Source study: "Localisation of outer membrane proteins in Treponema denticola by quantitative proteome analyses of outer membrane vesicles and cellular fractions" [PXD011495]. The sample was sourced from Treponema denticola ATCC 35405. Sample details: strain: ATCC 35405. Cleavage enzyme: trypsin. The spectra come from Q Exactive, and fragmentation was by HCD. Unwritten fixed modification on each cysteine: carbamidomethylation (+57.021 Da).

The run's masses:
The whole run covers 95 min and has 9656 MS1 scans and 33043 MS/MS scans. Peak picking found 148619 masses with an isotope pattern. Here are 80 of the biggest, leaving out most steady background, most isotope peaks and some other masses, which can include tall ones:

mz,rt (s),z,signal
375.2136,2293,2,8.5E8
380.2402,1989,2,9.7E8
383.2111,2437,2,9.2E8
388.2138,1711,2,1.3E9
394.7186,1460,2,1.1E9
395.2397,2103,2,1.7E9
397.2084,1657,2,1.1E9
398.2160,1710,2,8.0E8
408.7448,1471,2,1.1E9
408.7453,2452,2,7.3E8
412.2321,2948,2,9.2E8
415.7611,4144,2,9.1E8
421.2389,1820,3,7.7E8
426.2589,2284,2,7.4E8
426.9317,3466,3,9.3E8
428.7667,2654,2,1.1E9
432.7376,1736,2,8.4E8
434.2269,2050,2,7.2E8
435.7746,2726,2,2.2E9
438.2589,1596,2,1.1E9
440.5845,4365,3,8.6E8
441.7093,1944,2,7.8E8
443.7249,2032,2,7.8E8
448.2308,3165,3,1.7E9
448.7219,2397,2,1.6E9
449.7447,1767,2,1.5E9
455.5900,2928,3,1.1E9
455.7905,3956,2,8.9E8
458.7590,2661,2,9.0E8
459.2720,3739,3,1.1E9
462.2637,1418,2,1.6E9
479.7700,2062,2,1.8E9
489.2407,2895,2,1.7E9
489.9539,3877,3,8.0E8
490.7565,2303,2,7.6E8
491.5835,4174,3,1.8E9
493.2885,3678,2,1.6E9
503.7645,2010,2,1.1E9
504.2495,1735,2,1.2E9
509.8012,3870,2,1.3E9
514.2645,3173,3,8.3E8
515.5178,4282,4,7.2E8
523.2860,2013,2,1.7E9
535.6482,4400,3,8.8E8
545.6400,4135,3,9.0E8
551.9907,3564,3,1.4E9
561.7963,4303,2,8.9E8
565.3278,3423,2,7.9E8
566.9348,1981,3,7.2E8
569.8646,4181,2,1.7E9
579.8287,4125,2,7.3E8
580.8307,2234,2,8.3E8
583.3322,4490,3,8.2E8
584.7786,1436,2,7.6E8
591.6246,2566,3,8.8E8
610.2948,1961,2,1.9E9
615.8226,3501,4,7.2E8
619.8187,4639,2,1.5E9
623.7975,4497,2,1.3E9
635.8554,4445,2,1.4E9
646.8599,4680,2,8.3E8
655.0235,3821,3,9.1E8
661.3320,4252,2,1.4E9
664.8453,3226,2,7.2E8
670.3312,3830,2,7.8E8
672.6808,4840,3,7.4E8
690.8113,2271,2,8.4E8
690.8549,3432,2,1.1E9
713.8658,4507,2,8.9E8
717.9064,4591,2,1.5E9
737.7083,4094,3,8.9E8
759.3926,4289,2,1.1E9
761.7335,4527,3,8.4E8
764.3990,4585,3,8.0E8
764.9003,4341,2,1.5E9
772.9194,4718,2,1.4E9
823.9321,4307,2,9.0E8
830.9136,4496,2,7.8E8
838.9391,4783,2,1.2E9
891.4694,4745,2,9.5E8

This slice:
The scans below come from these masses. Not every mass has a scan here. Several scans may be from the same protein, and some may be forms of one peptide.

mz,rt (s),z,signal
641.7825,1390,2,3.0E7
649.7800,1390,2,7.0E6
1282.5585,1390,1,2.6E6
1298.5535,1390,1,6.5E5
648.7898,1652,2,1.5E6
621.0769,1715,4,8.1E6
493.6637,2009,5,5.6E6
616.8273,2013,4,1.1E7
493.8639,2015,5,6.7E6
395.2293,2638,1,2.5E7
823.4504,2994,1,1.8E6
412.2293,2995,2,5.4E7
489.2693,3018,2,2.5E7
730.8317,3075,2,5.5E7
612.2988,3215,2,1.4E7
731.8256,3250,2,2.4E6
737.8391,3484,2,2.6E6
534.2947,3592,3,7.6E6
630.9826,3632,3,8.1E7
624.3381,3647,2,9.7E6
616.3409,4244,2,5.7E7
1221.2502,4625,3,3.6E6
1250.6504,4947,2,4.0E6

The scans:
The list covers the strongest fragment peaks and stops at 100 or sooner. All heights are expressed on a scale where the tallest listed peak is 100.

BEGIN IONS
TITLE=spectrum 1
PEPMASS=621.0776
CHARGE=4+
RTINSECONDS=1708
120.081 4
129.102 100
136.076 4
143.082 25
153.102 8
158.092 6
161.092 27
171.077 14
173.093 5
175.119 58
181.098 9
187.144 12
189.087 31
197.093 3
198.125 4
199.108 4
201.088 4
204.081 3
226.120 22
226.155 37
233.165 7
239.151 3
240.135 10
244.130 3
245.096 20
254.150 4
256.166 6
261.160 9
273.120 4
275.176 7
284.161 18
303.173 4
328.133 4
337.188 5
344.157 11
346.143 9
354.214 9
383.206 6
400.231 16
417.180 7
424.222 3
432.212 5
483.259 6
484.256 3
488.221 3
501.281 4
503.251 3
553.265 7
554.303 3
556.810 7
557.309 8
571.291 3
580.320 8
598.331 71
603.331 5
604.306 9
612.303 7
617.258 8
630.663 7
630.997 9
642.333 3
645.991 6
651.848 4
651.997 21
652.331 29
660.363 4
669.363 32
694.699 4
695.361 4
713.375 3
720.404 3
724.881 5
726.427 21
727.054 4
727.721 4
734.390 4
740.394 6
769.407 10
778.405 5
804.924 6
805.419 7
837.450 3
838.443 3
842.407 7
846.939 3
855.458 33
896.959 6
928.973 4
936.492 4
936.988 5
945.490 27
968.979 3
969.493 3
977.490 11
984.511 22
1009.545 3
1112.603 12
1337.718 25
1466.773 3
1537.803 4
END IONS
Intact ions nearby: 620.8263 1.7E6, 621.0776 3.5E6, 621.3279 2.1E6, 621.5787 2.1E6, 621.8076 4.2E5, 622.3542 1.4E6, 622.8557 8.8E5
Candidate sequences:
1. STIPKPM[Oxidation]TAAEPQKEEKPTPQR as its M+1 isotope, 98%
Fragment annotation:
598.331: y_5
175.119: y_1
226.155: internal PK
669.363: y_11++
189.087: b_2
652.331: y_17+++ M+1
945.490: y_17-CH4SO++
161.092: a_2
1337.718: y_11
143.082: internal AA
226.120: internal PQ
984.511: y_8
726.427: y_6
651.997: y_17+++
245.096: internal PM[Oxidation]
284.161: b_3-H2O
400.231: y_3
171.077: b_2-H2O
1112.603: y_9
977.490: y_17++
769.407: y_13++
181.098: internal PT-H2O
354.214: internal PQK
346.143: internal PM[Oxidation]T
617.258: internal PM[Oxidation]TAAE
557.309: y_9++ M+1
580.320: y_5-H2O
612.303: b_12-NH3++
417.180: internal PM[Oxidation]TA
805.419: y_14++ M+1
556.810: y_9++
158.092: y_1-NH3
804.924: y_14++
383.206: y_3-NH3
740.394: internal PQKEEK
896.959: y_16-CH4SO++
483.259: internal EPQK
173.093: internal TA
724.881: y_12-H2O++
199.108: internal PT
928.973: y_16++
727.054: y_19+++
501.281: y_4
694.699: y_18+++
660.363: y_11-H2O++
1537.803: y_13
198.125: internal PQ-CO
201.088: internal AE
328.133: internal PM[Oxidation]T-H2O
571.291: internal PKPM[Oxidation]T
838.443: y_7-NH3
424.222: internal PTPQ
1466.773: y_12
837.450: y_7-H2O
484.256: y_4-NH3
488.221: internal PM[Oxidation]TAA
244.130: internal TAA
846.939: y_15-NH3++
642.333: internal PKPM[Oxidation]TA
968.979: y_17-NH3++

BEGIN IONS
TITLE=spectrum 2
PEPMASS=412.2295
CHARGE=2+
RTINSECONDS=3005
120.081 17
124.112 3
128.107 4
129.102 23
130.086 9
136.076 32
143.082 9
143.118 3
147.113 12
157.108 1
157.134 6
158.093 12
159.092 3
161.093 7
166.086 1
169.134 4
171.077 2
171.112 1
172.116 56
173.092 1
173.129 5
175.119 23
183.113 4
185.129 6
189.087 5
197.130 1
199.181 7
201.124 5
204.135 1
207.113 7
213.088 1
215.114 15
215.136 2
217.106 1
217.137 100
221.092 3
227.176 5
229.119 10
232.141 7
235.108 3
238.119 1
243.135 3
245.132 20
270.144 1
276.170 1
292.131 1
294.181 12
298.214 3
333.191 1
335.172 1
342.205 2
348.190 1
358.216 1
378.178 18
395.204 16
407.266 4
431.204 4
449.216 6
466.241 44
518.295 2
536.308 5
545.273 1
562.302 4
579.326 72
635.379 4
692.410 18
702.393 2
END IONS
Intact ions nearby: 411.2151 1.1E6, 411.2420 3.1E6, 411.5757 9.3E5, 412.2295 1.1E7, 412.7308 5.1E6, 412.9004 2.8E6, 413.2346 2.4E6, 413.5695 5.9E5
Candidate sequences:
1. MLLAYGR, 99%
Fragment annotation:
217.137: a_2
579.326: y_5
466.241: y_4
136.076: Imm-Y
175.119: y_1
245.132: b_2
378.178: y_3-NH3
692.410: y_6
395.204: y_3
215.114: y_2-NH3
158.093: y_1-NH3
199.181: internal LL-CO
207.113: internal AY-CO
232.141: y_2
157.134: internal LA-CO
185.129: internal LA
449.216: y_4-NH3
227.176: internal LL
562.302: y_5-NH3
298.214: internal LLA
235.108: internal AY
221.092: internal YG
348.190: internal LAY
358.216: b_3
292.131: internal AYG
157.108: y_1-H2O

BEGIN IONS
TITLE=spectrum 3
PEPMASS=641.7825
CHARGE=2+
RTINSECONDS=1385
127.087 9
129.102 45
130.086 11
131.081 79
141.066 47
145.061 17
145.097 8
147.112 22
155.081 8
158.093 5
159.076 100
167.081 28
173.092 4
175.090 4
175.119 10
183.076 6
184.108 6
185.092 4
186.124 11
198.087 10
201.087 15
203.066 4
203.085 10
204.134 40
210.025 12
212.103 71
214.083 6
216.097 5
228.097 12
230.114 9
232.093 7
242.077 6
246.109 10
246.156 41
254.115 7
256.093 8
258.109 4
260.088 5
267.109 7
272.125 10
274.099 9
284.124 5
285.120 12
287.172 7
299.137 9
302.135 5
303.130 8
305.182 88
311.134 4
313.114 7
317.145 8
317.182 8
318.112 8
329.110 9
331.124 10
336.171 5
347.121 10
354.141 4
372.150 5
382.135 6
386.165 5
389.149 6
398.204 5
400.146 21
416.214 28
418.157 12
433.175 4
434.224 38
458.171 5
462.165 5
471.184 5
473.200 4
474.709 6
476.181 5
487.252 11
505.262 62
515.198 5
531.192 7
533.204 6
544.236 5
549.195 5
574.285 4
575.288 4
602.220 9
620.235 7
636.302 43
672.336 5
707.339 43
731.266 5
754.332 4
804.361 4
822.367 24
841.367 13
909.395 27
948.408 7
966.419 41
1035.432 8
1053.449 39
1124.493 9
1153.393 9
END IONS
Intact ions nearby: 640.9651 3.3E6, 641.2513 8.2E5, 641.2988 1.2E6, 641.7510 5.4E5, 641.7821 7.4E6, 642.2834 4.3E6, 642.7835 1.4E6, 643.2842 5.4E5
Candidate sequences:
1. ASASGSDAMAETGK, 99%
Fragment annotation:
159.076: b_2
305.182: y_3
131.081: a_2
212.103: b_3-H2O
505.262: y_5
141.066: b_2-H2O
129.102: y_1-H2O
636.302: y_6
707.339: y_7
966.419: y_10
204.134: y_2
1053.449: y_11
434.224: y_4
416.214: y_4-H2O
909.395: y_9
822.367: y_8
147.112: y_1
145.061: internal SG
201.087: internal AE
228.097: internal SAS-H2O
130.086: y_1-NH3
487.252: y_5-H2O
186.124: y_2-H2O
203.085: internal AM
347.121: internal SGSD
331.124: internal GSDA
198.087: internal ASG-H2O
246.109: internal SAS
1124.493: y_12
230.114: b_3
299.137: b_4-H2O
318.112: internal DAM
303.130: internal SASG
317.145: b_4
1035.432: y_11-H2O
948.408: y_10-H2O
287.172: y_3-H2O
232.093: internal SGS
214.083: internal SGS-H2O
183.076: internal AE-H2O
242.077: internal GSD-H2O
474.709: y_10-H2O++
389.149: internal DAMA
284.124: internal AET-H2O
216.097: internal ASG
302.135: internal AET
260.088: internal GSD
173.092: internal AE-CO
433.175: internal MAET
804.361: y_8-H2O
203.066: internal SD
175.090: internal AM-CO

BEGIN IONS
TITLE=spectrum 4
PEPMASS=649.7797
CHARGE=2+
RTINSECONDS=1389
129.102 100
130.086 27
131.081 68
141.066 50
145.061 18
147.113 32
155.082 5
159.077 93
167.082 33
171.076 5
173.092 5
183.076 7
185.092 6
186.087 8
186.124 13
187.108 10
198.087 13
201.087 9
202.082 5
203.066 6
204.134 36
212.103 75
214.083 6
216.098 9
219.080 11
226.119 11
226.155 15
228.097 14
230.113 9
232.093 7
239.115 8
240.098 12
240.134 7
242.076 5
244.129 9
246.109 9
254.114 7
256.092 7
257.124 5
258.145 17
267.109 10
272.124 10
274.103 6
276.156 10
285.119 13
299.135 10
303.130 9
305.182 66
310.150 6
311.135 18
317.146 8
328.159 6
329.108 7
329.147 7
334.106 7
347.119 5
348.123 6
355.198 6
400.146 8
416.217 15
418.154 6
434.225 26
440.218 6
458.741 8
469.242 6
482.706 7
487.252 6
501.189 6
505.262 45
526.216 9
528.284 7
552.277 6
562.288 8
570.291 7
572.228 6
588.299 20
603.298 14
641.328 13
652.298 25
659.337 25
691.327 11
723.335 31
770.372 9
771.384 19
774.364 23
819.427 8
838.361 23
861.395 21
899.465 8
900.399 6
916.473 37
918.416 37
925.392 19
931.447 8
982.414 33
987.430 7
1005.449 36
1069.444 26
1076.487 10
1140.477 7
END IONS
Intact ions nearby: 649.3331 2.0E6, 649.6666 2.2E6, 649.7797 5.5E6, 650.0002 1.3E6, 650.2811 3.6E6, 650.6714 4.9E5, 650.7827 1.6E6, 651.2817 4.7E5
Compared with scan 3, the neutral mass is about 15.99 Da heavier. Shared peaks include scan 3's b_2, b_3, b_4, y_1, y_2, y_3, y_4 and y_5. Moved by the same mass: that scan's y_6 to 652.298, y_7 to 723.335, y_8 to 838.361, y_9 to 925.392, y_10 to 982.414.
Candidate sequences:
1. ASASGSDAM[Oxidation]AETGK, 99%
Fragment annotation:
129.102: y_1-H2O
159.077: b_2
212.103: b_3-H2O
131.081: a_2
305.182: y_3
141.066: b_2-H2O
505.262: y_5
918.416: y_10-CH4SO
1005.449: y_11-CH4SO
204.134: y_2
982.414: y_10
147.113: y_1
723.335: y_7
130.086: y_1-NH3
434.225: y_4
1069.444: y_11
659.337: y_7-CH4SO
652.298: y_6
774.364: y_8-CH4SO
838.361: y_8
861.395: y_9-CH4SO
588.299: y_6-CH4SO
925.392: y_9
145.061: internal SG
416.217: y_4-H2O
228.097: internal SAS-H2O
186.124: y_2-H2O
198.087: internal ASG-H2O
219.080: internal AM[Oxidation]
1076.487: y_12-CH4SO
187.108: y_2-NH3
299.135: b_4-H2O
246.109: internal SAS
201.087: internal AE
526.216: y_11-H2O++
230.113: b_3
216.098: internal ASG
303.130: internal SASG
317.146: b_4
256.092: internal SDA-H2O
232.093: internal SGS
183.076: internal AE-H2O
482.706: y_10-H2O++
334.106: internal DAM[Oxidation]
1140.477: y_12
214.083: internal SGS-H2O
487.252: y_5-H2O
274.103: internal SDA
348.123: internal M[Oxidation]AE
203.066: internal SD
347.119: internal SGSD
173.092: internal AE-CO

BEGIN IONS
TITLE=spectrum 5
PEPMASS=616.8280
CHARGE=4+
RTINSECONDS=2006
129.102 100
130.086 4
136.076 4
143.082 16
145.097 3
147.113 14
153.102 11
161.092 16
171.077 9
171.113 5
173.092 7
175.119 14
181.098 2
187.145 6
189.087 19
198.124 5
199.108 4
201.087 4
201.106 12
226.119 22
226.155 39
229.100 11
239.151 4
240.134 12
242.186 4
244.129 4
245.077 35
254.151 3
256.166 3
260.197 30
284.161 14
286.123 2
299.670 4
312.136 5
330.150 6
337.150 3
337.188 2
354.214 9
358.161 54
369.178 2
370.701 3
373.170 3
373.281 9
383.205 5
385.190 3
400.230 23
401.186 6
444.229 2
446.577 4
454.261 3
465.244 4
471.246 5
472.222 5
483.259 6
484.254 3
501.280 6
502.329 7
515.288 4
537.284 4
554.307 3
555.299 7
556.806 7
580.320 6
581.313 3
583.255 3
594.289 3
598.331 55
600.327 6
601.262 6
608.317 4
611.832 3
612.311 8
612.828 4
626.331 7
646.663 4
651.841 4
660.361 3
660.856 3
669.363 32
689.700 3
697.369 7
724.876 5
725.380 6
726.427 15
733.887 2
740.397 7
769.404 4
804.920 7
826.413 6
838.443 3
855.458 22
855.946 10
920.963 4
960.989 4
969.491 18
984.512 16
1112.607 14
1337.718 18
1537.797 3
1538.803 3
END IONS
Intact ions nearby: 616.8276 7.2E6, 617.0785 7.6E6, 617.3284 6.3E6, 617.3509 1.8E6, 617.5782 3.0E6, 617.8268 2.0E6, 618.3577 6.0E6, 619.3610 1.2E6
Candidate sequences:
1. STIPKPMTAAEPQKEEKPTPQR, 99%
Fragment annotation:
598.331: y_5
226.155: internal PK
669.363: y_11++
400.230: y_3
226.119: internal PQ
189.087: b_2
1337.718: y_11
969.491: y_17++
143.082: internal AA
984.512: y_8
161.092: a_2
726.427: y_6
175.119: y_1
1112.607: y_9
284.161: b_3-H2O
201.106: internal PM-CO
229.100: internal PM
354.214: internal PQK
171.077: b_2-H2O
173.092: internal TA
804.920: y_14++
556.806: y_9++
555.299: internal PKPMT
626.331: internal PKPMTA
740.397: internal PQKEEK
601.262: internal PMTAAE
330.150: internal PMT
725.380: y_12-H2O++ M+1
501.280: y_4
580.320: y_5-H2O
401.186: internal PMTA
483.259: internal EPQK
312.136: internal PMT-H2O
198.124: internal PQ-CO
383.205: y_3-NH3
472.222: internal PMTAA
724.876: y_12-H2O++
171.113: internal PT-CO
244.129: internal TAA
920.963: y_16++
199.108: internal PT
446.577: y_11+++
769.404: y_13++
201.087: internal AE
646.663: y_17+++
299.670: y_5++
537.284: b_15+++
660.856: y_11-NH3++
484.254: y_4-NH3
660.361: y_11-H2O++
611.832: y_10-H2O++
838.443: b_8-H2O
1538.803: y_13 M+1
373.170: internal TAAE
145.097: internal TA-CO
1537.797: y_13
733.887: y_12++
181.098: internal PT-H2O
369.178: internal AAEP

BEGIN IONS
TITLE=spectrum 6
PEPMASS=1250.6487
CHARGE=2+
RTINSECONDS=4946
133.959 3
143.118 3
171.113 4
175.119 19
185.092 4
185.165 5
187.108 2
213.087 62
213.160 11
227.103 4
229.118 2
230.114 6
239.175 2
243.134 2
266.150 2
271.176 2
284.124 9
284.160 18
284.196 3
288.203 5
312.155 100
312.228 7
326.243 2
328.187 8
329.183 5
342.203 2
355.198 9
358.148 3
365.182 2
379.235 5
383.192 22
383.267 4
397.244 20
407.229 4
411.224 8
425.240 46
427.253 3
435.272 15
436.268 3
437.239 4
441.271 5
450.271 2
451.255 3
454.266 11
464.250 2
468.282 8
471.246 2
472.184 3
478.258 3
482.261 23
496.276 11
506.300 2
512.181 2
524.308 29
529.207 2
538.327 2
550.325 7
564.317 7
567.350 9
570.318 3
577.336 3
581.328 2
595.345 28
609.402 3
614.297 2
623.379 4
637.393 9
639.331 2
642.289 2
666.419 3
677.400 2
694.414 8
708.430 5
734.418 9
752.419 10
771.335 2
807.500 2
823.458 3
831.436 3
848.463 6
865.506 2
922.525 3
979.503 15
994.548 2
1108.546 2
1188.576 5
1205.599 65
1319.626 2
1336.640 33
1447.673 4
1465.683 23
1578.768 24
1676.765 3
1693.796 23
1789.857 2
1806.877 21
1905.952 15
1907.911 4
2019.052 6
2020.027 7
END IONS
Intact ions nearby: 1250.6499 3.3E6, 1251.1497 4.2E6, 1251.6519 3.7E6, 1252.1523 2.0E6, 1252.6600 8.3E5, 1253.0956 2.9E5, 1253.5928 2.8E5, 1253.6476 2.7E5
Candidate sequences:
1. VAPDVIVLDLEMPEMNGIEFLR, 99%
Fragment annotation:
312.155: internal PDV
1205.599: y_10
213.087: internal PD
425.240: internal PDVI
1336.640: y_11
524.308: internal PDVIV
595.345: b_6
1578.768: y_13
1693.796: y_14
1465.683: y_12
482.261: b_5
383.192: b_4
1806.877: y_15
175.119: y_1
435.272: y_3
1905.952: y_16
979.503: y_8
213.160: internal VI
454.266: a_5
355.198: a_4
637.393: internal PDVIVL
284.124: internal APD
734.418: y_6
567.350: a_6
694.414: b_7
328.187: internal DVI
312.228: internal VIV
564.317: y_4
848.463: y_7
1188.576: y_10-NH3
185.165: internal VI-CO
288.203: y_2
441.271: internal IVLD
1447.673: y_12-H2O
171.113: b_2
227.103: internal PE
185.092: internal PD-CO
831.436: y_7-NH3
1676.765: y_14-NH3
922.525: b_9
472.184: internal PEMN
577.336: b_6-H2O
666.419: a_7
427.253: internal DVIV
143.118: a_2
464.250: b_5-H2O
677.400: y_5
529.207: internal PEMNG
1108.546: y_9
243.134: internal LE
807.500: b_8
642.289: internal PEMNGI
1789.857: y_15-NH3
471.246: internal LDLE
229.118: internal LD
271.176: y_2-NH3
365.182: b_4-H2O
342.203: internal LDL
326.243: internal IVL

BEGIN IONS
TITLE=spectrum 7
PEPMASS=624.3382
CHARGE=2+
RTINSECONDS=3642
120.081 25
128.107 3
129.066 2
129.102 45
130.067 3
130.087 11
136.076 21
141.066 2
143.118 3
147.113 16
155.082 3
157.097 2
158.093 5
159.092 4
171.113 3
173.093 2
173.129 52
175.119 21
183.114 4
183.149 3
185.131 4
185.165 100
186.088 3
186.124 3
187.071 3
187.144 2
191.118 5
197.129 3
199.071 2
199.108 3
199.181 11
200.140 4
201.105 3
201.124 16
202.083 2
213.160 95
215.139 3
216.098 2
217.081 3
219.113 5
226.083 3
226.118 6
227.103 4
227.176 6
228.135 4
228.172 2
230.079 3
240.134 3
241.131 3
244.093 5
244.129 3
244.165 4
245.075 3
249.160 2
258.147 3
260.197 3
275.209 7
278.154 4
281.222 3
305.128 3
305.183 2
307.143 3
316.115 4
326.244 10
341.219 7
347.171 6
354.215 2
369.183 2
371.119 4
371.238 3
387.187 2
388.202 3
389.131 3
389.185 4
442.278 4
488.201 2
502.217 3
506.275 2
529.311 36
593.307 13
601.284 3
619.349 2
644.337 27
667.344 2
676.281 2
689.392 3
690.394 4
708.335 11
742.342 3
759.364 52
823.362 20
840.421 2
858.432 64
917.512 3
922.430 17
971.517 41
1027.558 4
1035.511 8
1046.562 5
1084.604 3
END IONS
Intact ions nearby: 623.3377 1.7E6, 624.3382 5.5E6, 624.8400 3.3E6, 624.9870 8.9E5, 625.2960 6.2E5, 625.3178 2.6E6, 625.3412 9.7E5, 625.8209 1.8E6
Candidate sequences:
1. VLIVDDSALM[Oxidation]R, 99%
Fragment annotation:
185.165: a_2
213.160: b_2
858.432: y_8-CH4SO
759.364: y_7-CH4SO
971.517: y_9-CH4SO
529.311: y_5-CH4SO
644.337: y_6-CH4SO
175.119: y_1
823.362: y_7
922.430: y_8
593.307: y_5
708.335: y_6
326.244: b_3
1035.511: y_9
158.093: y_1-NH3
442.278: y_4-CH4SO
389.131: internal DDSA
1084.604: y_10-CH4SO
371.238: y_3-CH4SO
305.128: y_2-NH3
506.275: y_4
387.187: internal DSAL

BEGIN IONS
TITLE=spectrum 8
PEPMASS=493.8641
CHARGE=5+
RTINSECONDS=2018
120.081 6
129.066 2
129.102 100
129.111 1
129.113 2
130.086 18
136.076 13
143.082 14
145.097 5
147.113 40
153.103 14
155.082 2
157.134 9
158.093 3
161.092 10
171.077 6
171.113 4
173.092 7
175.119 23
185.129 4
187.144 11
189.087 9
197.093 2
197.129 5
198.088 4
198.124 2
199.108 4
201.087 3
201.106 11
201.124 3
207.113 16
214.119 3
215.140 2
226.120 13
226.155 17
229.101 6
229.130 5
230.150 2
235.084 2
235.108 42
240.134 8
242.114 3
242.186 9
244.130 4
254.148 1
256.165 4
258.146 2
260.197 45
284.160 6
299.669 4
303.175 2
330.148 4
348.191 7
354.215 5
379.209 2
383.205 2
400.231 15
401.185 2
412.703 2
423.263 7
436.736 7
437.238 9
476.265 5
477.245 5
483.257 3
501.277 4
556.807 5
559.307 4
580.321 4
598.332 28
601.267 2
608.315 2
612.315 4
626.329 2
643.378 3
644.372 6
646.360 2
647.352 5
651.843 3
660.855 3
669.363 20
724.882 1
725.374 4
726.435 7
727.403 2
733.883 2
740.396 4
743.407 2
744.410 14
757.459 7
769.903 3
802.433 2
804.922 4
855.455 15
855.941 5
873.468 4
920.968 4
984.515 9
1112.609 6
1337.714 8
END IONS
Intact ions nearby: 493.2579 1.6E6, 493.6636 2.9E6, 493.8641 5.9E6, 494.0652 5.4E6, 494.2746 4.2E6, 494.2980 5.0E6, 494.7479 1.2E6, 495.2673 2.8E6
Candidate sequences:
1. STIPKPMTAAEPQKEEKPTPQR as its M+1 isotope, 99%
Fragment annotation:
598.332: y_5
175.119: y_1
669.363: y_11++
400.231: y_3
226.120: internal TAA-H2O
161.092: a_2
984.515: y_8
189.087: b_2
1337.714: y_11
726.435: y_6
171.077: b_2-H2O
1112.609: y_9
284.160: b_3-H2O
556.807: y_9++
354.215: internal PQK
804.922: y_14++
330.148: internal PMT
244.130: internal TAA
580.321: y_5-H2O
725.374: y_12-NH3++
299.669: y_5++
920.968: y_16++
740.396: internal PQKEEK
501.277: y_4
483.257: internal EPQK
660.855: y_11-NH3++
158.093: y_1-NH3
626.329: internal PKPMTA
401.185: internal PMTA
303.175: y_2
601.267: internal PMTAAE
733.883: y_12++
129.113: Imm-R
383.205: y_3-NH3
724.882: y_12-H2O++

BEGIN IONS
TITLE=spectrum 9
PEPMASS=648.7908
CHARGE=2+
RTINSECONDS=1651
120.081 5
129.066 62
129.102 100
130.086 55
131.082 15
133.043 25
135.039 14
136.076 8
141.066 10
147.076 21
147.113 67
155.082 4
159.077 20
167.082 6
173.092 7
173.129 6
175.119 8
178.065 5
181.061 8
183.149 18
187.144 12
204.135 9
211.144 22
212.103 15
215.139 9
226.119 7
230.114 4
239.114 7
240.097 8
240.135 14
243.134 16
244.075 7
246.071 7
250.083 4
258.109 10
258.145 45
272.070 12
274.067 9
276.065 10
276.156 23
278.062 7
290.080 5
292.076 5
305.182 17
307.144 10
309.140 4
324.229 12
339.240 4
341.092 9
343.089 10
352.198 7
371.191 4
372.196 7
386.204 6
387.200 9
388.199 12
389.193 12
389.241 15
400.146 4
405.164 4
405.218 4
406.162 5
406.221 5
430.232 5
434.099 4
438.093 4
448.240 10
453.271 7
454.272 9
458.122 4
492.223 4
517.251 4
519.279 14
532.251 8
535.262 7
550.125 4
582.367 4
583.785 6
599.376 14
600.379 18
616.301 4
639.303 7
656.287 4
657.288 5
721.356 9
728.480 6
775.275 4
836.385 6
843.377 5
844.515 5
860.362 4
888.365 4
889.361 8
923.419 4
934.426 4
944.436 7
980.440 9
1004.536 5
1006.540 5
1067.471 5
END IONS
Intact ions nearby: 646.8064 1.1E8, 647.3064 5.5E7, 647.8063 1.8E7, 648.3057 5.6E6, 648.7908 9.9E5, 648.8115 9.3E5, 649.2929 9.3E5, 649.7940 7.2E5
Against scan 3, the neutral mass is about 14.02 Da heavier. Shared peaks include scan 3's b_2, b_3, y_1, y_2 and y_3. Shifted by that mass: scan 3's y_4 to 448.240, y_5 to 519.279, y_7 to 721.356, y_8 to 836.385, y_9 to 923.419.
Candidate sequences:
1. ASASGSDAMAE[Methyl]TGK, 90%
Fragment annotation:
129.102: y_1-H2O
147.113: y_1
130.086: y_1-NH3
159.077: b_2
305.182: y_3
212.103: b_3-H2O
131.082: a_2
519.279: y_5
448.240: y_4
141.066: b_2-H2O
204.135: y_2
721.356: y_7
980.440: y_10
836.385: y_8
430.232: y_4-H2O
1067.471: y_11
230.114: b_3
923.419: y_9

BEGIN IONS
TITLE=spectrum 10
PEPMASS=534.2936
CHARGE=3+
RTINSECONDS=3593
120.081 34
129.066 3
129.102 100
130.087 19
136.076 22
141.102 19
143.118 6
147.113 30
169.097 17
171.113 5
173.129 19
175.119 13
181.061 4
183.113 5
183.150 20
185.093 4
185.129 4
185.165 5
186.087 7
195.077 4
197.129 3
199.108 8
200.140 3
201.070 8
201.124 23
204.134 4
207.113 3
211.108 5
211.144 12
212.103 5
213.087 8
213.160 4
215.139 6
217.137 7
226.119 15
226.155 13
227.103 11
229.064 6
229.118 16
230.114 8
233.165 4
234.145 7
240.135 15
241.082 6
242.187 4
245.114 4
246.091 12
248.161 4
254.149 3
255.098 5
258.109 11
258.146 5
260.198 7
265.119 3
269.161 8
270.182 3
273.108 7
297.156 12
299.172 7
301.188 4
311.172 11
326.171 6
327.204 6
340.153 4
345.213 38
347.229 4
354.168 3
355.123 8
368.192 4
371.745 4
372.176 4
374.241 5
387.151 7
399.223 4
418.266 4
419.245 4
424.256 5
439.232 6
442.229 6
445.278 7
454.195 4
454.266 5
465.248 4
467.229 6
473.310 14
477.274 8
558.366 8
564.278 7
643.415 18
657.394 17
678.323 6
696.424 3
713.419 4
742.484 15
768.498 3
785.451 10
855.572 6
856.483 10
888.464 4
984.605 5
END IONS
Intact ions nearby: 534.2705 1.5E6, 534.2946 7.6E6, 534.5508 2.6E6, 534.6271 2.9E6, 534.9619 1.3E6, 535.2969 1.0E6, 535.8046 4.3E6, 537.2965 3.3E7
Candidate sequences: no peptide assigned

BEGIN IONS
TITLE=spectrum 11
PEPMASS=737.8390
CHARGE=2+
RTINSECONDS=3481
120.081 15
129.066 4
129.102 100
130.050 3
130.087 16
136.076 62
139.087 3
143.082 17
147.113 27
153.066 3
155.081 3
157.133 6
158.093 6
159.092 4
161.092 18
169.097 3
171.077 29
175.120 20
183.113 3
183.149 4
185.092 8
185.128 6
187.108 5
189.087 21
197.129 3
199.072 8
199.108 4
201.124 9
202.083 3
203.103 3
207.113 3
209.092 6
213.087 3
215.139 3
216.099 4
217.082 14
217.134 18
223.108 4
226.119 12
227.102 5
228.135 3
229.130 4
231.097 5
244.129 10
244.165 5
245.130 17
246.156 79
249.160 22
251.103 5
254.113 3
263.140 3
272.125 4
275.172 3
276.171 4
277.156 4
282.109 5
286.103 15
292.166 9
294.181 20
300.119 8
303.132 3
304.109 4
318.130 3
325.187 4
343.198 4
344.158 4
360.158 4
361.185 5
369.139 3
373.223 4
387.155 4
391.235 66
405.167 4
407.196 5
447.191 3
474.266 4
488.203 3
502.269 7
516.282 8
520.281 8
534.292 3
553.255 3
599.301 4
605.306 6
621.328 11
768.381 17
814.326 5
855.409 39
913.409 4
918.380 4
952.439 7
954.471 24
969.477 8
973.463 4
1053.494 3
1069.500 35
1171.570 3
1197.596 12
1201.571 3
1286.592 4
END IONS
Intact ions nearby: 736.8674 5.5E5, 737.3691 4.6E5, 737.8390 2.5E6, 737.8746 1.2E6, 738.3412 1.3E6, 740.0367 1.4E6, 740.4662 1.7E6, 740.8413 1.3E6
Candidate sequences:
1. STDTTNSFSE[Methyl]PFK, 90%
Fragment annotation:
129.102: y_1-H2O
391.235: y_3
855.409: y_7
171.077: b_2-H2O
147.113: y_1
189.087: b_2
294.181: y_2
161.092: a_2
768.381: y_6
130.087: y_1-NH3
120.081: Imm-F
286.103: b_3-H2O
621.328: y_5
969.477: y_8
516.282: y_4-H2O
300.119: internal TDT-H2O
952.439: y_8-NH3
304.109: b_3
373.223: y_3-H2O
387.155: b_4-H2O
277.156: y_2-NH3
405.167: b_4
1286.592: y_11
276.171: y_2-H2O
534.292: y_4
1171.570: y_10
303.132: internal TNS
488.203: b_5-H2O
318.130: internal TDT
1053.494: y_9-NH3

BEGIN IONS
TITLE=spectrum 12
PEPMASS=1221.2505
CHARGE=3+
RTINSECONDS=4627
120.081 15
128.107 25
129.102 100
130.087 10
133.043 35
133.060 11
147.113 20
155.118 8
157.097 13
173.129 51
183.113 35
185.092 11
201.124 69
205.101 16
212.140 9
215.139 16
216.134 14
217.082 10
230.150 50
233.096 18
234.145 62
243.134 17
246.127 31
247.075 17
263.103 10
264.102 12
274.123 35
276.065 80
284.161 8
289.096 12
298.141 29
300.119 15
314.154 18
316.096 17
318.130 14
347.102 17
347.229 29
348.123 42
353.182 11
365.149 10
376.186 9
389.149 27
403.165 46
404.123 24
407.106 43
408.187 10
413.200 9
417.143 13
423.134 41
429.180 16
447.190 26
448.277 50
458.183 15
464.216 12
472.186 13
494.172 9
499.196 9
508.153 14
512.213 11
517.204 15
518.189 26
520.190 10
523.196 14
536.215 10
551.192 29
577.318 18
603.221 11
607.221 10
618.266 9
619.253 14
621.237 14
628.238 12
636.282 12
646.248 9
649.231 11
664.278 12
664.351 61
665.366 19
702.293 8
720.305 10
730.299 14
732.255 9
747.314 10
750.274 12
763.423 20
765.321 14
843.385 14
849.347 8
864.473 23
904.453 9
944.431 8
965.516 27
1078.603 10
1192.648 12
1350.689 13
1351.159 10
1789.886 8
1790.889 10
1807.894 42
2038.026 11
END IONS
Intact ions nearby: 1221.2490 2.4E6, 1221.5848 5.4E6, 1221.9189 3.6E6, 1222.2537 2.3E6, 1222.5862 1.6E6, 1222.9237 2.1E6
Candidate sequences:
1. VTMDCLELGACDFITKPSGSESANLTTVSETLSK, 99%
Fragment annotation:
129.102: y_1-H2O
201.124: b_2
234.145: y_2
664.351: y_6
173.129: a_2
448.277: y_4
403.165: internal CLE
407.106: internal MDC
1807.894: y_18
348.123: internal TMD
423.134: internal CDF
133.043: Imm-C(cam)
183.113: b_2-H2O
347.229: y_3
965.516: y_9
389.149: internal DCL
447.190: b_4
518.189: internal DCLE
404.123: internal GACD
864.473: y_8
147.113: y_1
763.423: y_7
577.318: y_5
314.154: b_3-H2O
347.102: internal ACD
429.180: b_4-H2O
300.119: internal SET-H2O
120.081: Imm-F
318.130: internal SET
216.134: y_2-H2O
508.153: internal TMDC
289.096: internal GAC
1192.648: y_11
1790.889: y_18-H2O M+1
130.087: y_1-NH3
720.305: b_6
536.215: internal CDFI
607.221: b_5
1078.603: y_10
520.190: internal MDCL
494.172: internal ACDF
376.186: internal DFI
904.453: y_18++
849.347: b_7
702.293: b_6-H2O
944.431: b_8-H2O
1789.886: y_18-H2O

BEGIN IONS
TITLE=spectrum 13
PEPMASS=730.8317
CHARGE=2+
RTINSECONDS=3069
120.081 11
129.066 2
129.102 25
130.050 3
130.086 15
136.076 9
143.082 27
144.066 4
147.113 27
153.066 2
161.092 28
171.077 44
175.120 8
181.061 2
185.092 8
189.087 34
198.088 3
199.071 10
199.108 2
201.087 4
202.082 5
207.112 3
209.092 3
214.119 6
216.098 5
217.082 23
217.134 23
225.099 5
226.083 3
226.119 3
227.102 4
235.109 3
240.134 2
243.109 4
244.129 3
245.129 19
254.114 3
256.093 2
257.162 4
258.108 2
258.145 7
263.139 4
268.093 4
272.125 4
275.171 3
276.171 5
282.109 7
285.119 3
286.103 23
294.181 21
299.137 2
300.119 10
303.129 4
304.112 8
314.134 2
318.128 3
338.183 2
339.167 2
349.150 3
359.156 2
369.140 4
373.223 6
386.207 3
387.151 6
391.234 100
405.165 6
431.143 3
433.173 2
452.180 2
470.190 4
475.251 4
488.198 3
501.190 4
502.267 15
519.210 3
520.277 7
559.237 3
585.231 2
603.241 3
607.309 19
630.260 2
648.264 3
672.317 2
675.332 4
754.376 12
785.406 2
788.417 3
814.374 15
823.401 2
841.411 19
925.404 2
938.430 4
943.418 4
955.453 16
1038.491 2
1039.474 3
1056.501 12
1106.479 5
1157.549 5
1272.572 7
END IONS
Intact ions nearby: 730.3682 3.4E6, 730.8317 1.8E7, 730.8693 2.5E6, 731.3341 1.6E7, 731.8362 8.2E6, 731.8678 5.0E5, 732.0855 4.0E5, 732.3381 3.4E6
Compared with scan 11, the neutral mass is about 14.01 Da lighter. The peaks in common include scan 11's b_2, b_3, b_4, y_1, y_2 and y_3. Shifted by that mass: scan 11's y_4 to 520.277, y_5 to 607.309, y_6 to 754.376, y_7 to 841.411, y_8 to 955.453.
Candidate sequences:
1. STDTTNSFSEPFK, 99%
Fragment annotation:
391.234: y_3
171.077: b_2-H2O
189.087: b_2
161.092: a_2
147.113: y_1
129.102: y_1-H2O
217.082: internal TD
217.134: internal PF-CO
286.103: b_3-H2O
294.181: y_2
841.411: y_7
245.129: internal PF
607.309: y_5
955.453: y_8
502.267: y_4-H2O
130.086: y_1-NH3
754.376: y_6
1056.501: y_9
120.081: Imm-F
300.119: internal TDT-H2O
199.071: internal TD-H2O
304.112: b_3
1272.572: y_11
520.277: y_4
373.223: y_3-H2O
387.151: b_4-H2O
405.165: b_4
1157.549: y_10
216.098: internal TN
276.171: y_2-H2O
202.082: internal NS
938.430: y_8-NH3
227.102: internal EP
303.129: internal TNS
488.198: b_5-H2O
318.128: internal TDT
235.109: internal SF
207.112: internal SF-CO
349.150: internal NSF
285.119: internal TNS-H2O
209.092: internal EP-H2O
198.088: internal TN-H2O
1039.474: y_9-NH3
314.134: internal SEP
1038.491: y_9-H2O
823.401: y_7-H2O
199.108: internal EP-CO

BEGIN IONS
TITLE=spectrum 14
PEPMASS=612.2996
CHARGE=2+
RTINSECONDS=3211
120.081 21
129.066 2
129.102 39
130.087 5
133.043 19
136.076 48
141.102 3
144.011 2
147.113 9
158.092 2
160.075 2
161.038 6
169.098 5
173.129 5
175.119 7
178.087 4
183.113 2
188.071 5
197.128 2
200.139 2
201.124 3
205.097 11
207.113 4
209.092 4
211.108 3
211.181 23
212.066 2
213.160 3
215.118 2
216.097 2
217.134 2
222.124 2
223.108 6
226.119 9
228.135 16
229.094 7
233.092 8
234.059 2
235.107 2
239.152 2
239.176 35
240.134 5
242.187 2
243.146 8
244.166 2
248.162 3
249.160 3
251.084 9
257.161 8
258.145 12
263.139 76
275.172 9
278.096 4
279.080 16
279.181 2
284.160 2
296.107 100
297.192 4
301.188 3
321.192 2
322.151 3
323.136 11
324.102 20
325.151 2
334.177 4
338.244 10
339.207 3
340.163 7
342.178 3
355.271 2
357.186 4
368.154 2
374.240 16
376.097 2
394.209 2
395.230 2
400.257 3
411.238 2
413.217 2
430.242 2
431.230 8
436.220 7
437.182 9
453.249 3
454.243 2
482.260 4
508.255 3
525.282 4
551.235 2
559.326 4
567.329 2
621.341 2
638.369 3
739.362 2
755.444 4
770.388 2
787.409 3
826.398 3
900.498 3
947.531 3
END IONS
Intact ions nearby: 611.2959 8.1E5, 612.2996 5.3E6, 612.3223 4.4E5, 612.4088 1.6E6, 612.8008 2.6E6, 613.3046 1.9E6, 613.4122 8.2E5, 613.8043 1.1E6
Candidate sequences:
1. CYLNNKPAPF, 99%
Fragment annotation:
296.107: a_2
263.139: y_2
136.076: Imm-Y
120.081: Imm-F
324.102: b_2
133.043: a_1
228.135: internal LN
437.182: b_3
243.146: internal NK
431.230: y_4
229.094: internal NN
169.098: internal PA
357.186: internal NNK
297.192: internal KPA
559.326: y_5
334.177: y_3
141.102: internal PA-CO
342.178: internal LNN
787.409: y_7
900.498: y_8
411.238: internal NKPA
413.217: y_4-H2O
200.139: internal LN-CO
454.243: internal NNKP
394.209: y_7++
770.388: y_7-NH3
551.235: b_4

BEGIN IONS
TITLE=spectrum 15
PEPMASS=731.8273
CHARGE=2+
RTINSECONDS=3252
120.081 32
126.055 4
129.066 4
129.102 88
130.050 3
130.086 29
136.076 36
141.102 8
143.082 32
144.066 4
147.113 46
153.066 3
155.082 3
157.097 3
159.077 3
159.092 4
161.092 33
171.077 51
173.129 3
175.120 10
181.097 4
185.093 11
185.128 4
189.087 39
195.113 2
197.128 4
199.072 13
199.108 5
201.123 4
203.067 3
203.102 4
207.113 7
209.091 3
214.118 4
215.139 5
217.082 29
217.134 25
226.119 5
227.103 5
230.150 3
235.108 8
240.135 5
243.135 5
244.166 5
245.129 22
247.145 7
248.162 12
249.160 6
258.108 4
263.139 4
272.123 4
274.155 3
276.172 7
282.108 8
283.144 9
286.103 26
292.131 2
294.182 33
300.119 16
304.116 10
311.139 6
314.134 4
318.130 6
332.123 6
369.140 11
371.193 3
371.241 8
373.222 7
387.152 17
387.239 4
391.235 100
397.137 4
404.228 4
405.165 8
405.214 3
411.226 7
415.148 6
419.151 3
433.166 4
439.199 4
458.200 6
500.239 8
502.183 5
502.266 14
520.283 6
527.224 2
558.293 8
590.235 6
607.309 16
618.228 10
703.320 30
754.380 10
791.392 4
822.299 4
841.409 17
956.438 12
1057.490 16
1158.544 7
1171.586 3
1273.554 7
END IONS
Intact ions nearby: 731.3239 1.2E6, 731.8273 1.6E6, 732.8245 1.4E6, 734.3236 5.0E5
Candidate sequences:
1. STDTTN[Deamidated]SFSEPFK as its M+1 isotope, 90%
Fragment annotation:
391.235: y_3
129.102: y_1-H2O
171.077: b_2-H2O
147.113: y_1
189.087: b_2
161.092: a_2
294.182: y_2
120.081: Imm-F
130.086: y_1-NH3
217.082: internal TD
286.103: b_3-H2O
217.134: internal PF-CO
245.129: internal PF
841.409: y_7
387.152: b_4-H2O
607.309: y_5
1057.490: y_9
300.119: internal TDT-H2O
502.266: y_4-H2O
199.072: internal TD-H2O
956.438: y_8
185.093: internal TT-H2O
304.116: b_3
754.380: y_6
405.165: b_4
235.108: internal SF
1273.554: y_11
276.172: y_2-H2O
373.222: y_3-H2O
1158.544: y_10
207.113: internal SF-CO
318.130: internal TDT
520.283: y_4
199.108: internal EP-CO
227.103: internal EP
314.134: internal SEP
203.102: internal TT
203.067: internal N[Deamidated]S
209.091: internal EP-H2O

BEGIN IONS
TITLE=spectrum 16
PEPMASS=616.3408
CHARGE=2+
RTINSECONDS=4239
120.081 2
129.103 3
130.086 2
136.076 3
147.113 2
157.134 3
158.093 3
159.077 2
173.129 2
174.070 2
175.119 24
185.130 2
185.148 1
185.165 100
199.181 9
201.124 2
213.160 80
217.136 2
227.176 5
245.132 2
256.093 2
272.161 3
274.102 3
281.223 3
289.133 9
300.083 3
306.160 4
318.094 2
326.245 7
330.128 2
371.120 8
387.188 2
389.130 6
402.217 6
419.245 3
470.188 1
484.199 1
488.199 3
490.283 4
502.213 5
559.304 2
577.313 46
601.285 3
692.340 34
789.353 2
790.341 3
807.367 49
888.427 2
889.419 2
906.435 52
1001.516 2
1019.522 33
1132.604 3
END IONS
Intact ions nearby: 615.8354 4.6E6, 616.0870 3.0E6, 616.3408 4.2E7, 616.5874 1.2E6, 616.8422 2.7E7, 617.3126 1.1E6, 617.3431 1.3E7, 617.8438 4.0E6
Relative to scan 7, this peptide measures about 15.99 Da lighter. Recurring here: that scan's b_2, b_3 and y_1. Moved by the same mass: scan 7's y_4 to 490.283, y_5 to 577.313, y_6 to 692.340, y_7 to 807.367, y_8 to 906.435.
Candidate sequences:
1. VLIVDDSALMR, 99%
Fragment annotation:
185.165: a_2
213.160: b_2
906.435: y_8
807.367: y_7
577.313: y_5
692.340: y_6
1019.522: y_9
175.119: y_1
289.133: y_2-NH3
199.181: internal LI-CO
326.245: b_3
402.217: y_3-NH3
389.130: internal DDSA
227.176: internal LI
490.283: y_4
306.160: y_2
274.102: internal DSA
300.083: internal DDS-H2O
158.093: y_1-NH3
790.341: y_7-NH3
272.161: internal SAL
419.245: y_3
157.134: internal AL-CO
1132.604: y_10
185.130: internal AL
387.188: internal DSAL
888.427: y_8-H2O
217.136: internal LM-CO
559.304: y_5-H2O
789.353: y_7-H2O
318.094: internal DDS
159.077: internal SA
245.132: internal LM
256.093: internal DSA-H2O
330.128: internal VDD
1001.516: y_9-H2O

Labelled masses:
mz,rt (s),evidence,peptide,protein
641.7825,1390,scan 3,ASASGSDAMAETGK,atpK
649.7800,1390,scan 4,ASASGSDAM[Oxidation]AETGK,atpK
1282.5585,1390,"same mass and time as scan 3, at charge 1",ASASGSDAMAETGK,atpK
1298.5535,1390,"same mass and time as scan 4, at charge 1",ASASGSDAM[Oxidation]AETGK,atpK
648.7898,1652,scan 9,ASASGSDAMAE[Methyl]TGK,atpK
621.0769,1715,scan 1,STIPKPM[Oxidation]TAAEPQKEEKPTPQR as its M+1 isotope,cheB
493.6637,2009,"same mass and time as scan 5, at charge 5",STIPKPMTAAEPQKEEKPTPQR,cheB
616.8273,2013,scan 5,STIPKPMTAAEPQKEEKPTPQR,cheB
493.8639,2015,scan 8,STIPKPMTAAEPQKEEKPTPQR as its M+1 isotope,cheB
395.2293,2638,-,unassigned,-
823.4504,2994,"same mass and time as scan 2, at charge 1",MLLAYGR,cheB
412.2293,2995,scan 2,MLLAYGR,cheB
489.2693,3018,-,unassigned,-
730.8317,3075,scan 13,STDTTNSFSEPFK,cheB
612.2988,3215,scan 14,CYLNNKPAPF,atpK
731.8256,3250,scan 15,STDTTN[Deamidated]SFSEPFK as its M+1 isotope,cheB
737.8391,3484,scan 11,STDTTNSFSE[Methyl]PFK,cheB
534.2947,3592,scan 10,unassigned,-
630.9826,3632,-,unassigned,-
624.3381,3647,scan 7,VLIVDDSALM[Oxidation]R,cheB
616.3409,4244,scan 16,VLIVDDSALMR,cheB
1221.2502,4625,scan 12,VTMDCLELGACDFITKPSGSESANLTTVSETLSK,cheB
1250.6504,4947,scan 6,VAPDVIVLDLEMPEMNGIEFLR,cheB

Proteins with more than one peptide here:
- Scans 1, 2, 5, 6, 7, 8, 11, 12, 13, 15 and 16: 6 peptides of Protein-glutamate methylesterase/protein-glutamine glutaminase (cheB, P62646). These scans cover residues 6-16, 48-69, 93-133 and 143-177 of its 372 residues.
- Scans 3, 4, 9 and 14: 2 peptides of V-type ATPase, K subunit (atpK, Q73M31). These scans cover residues 37-46 and 100-113 of its 140 residues.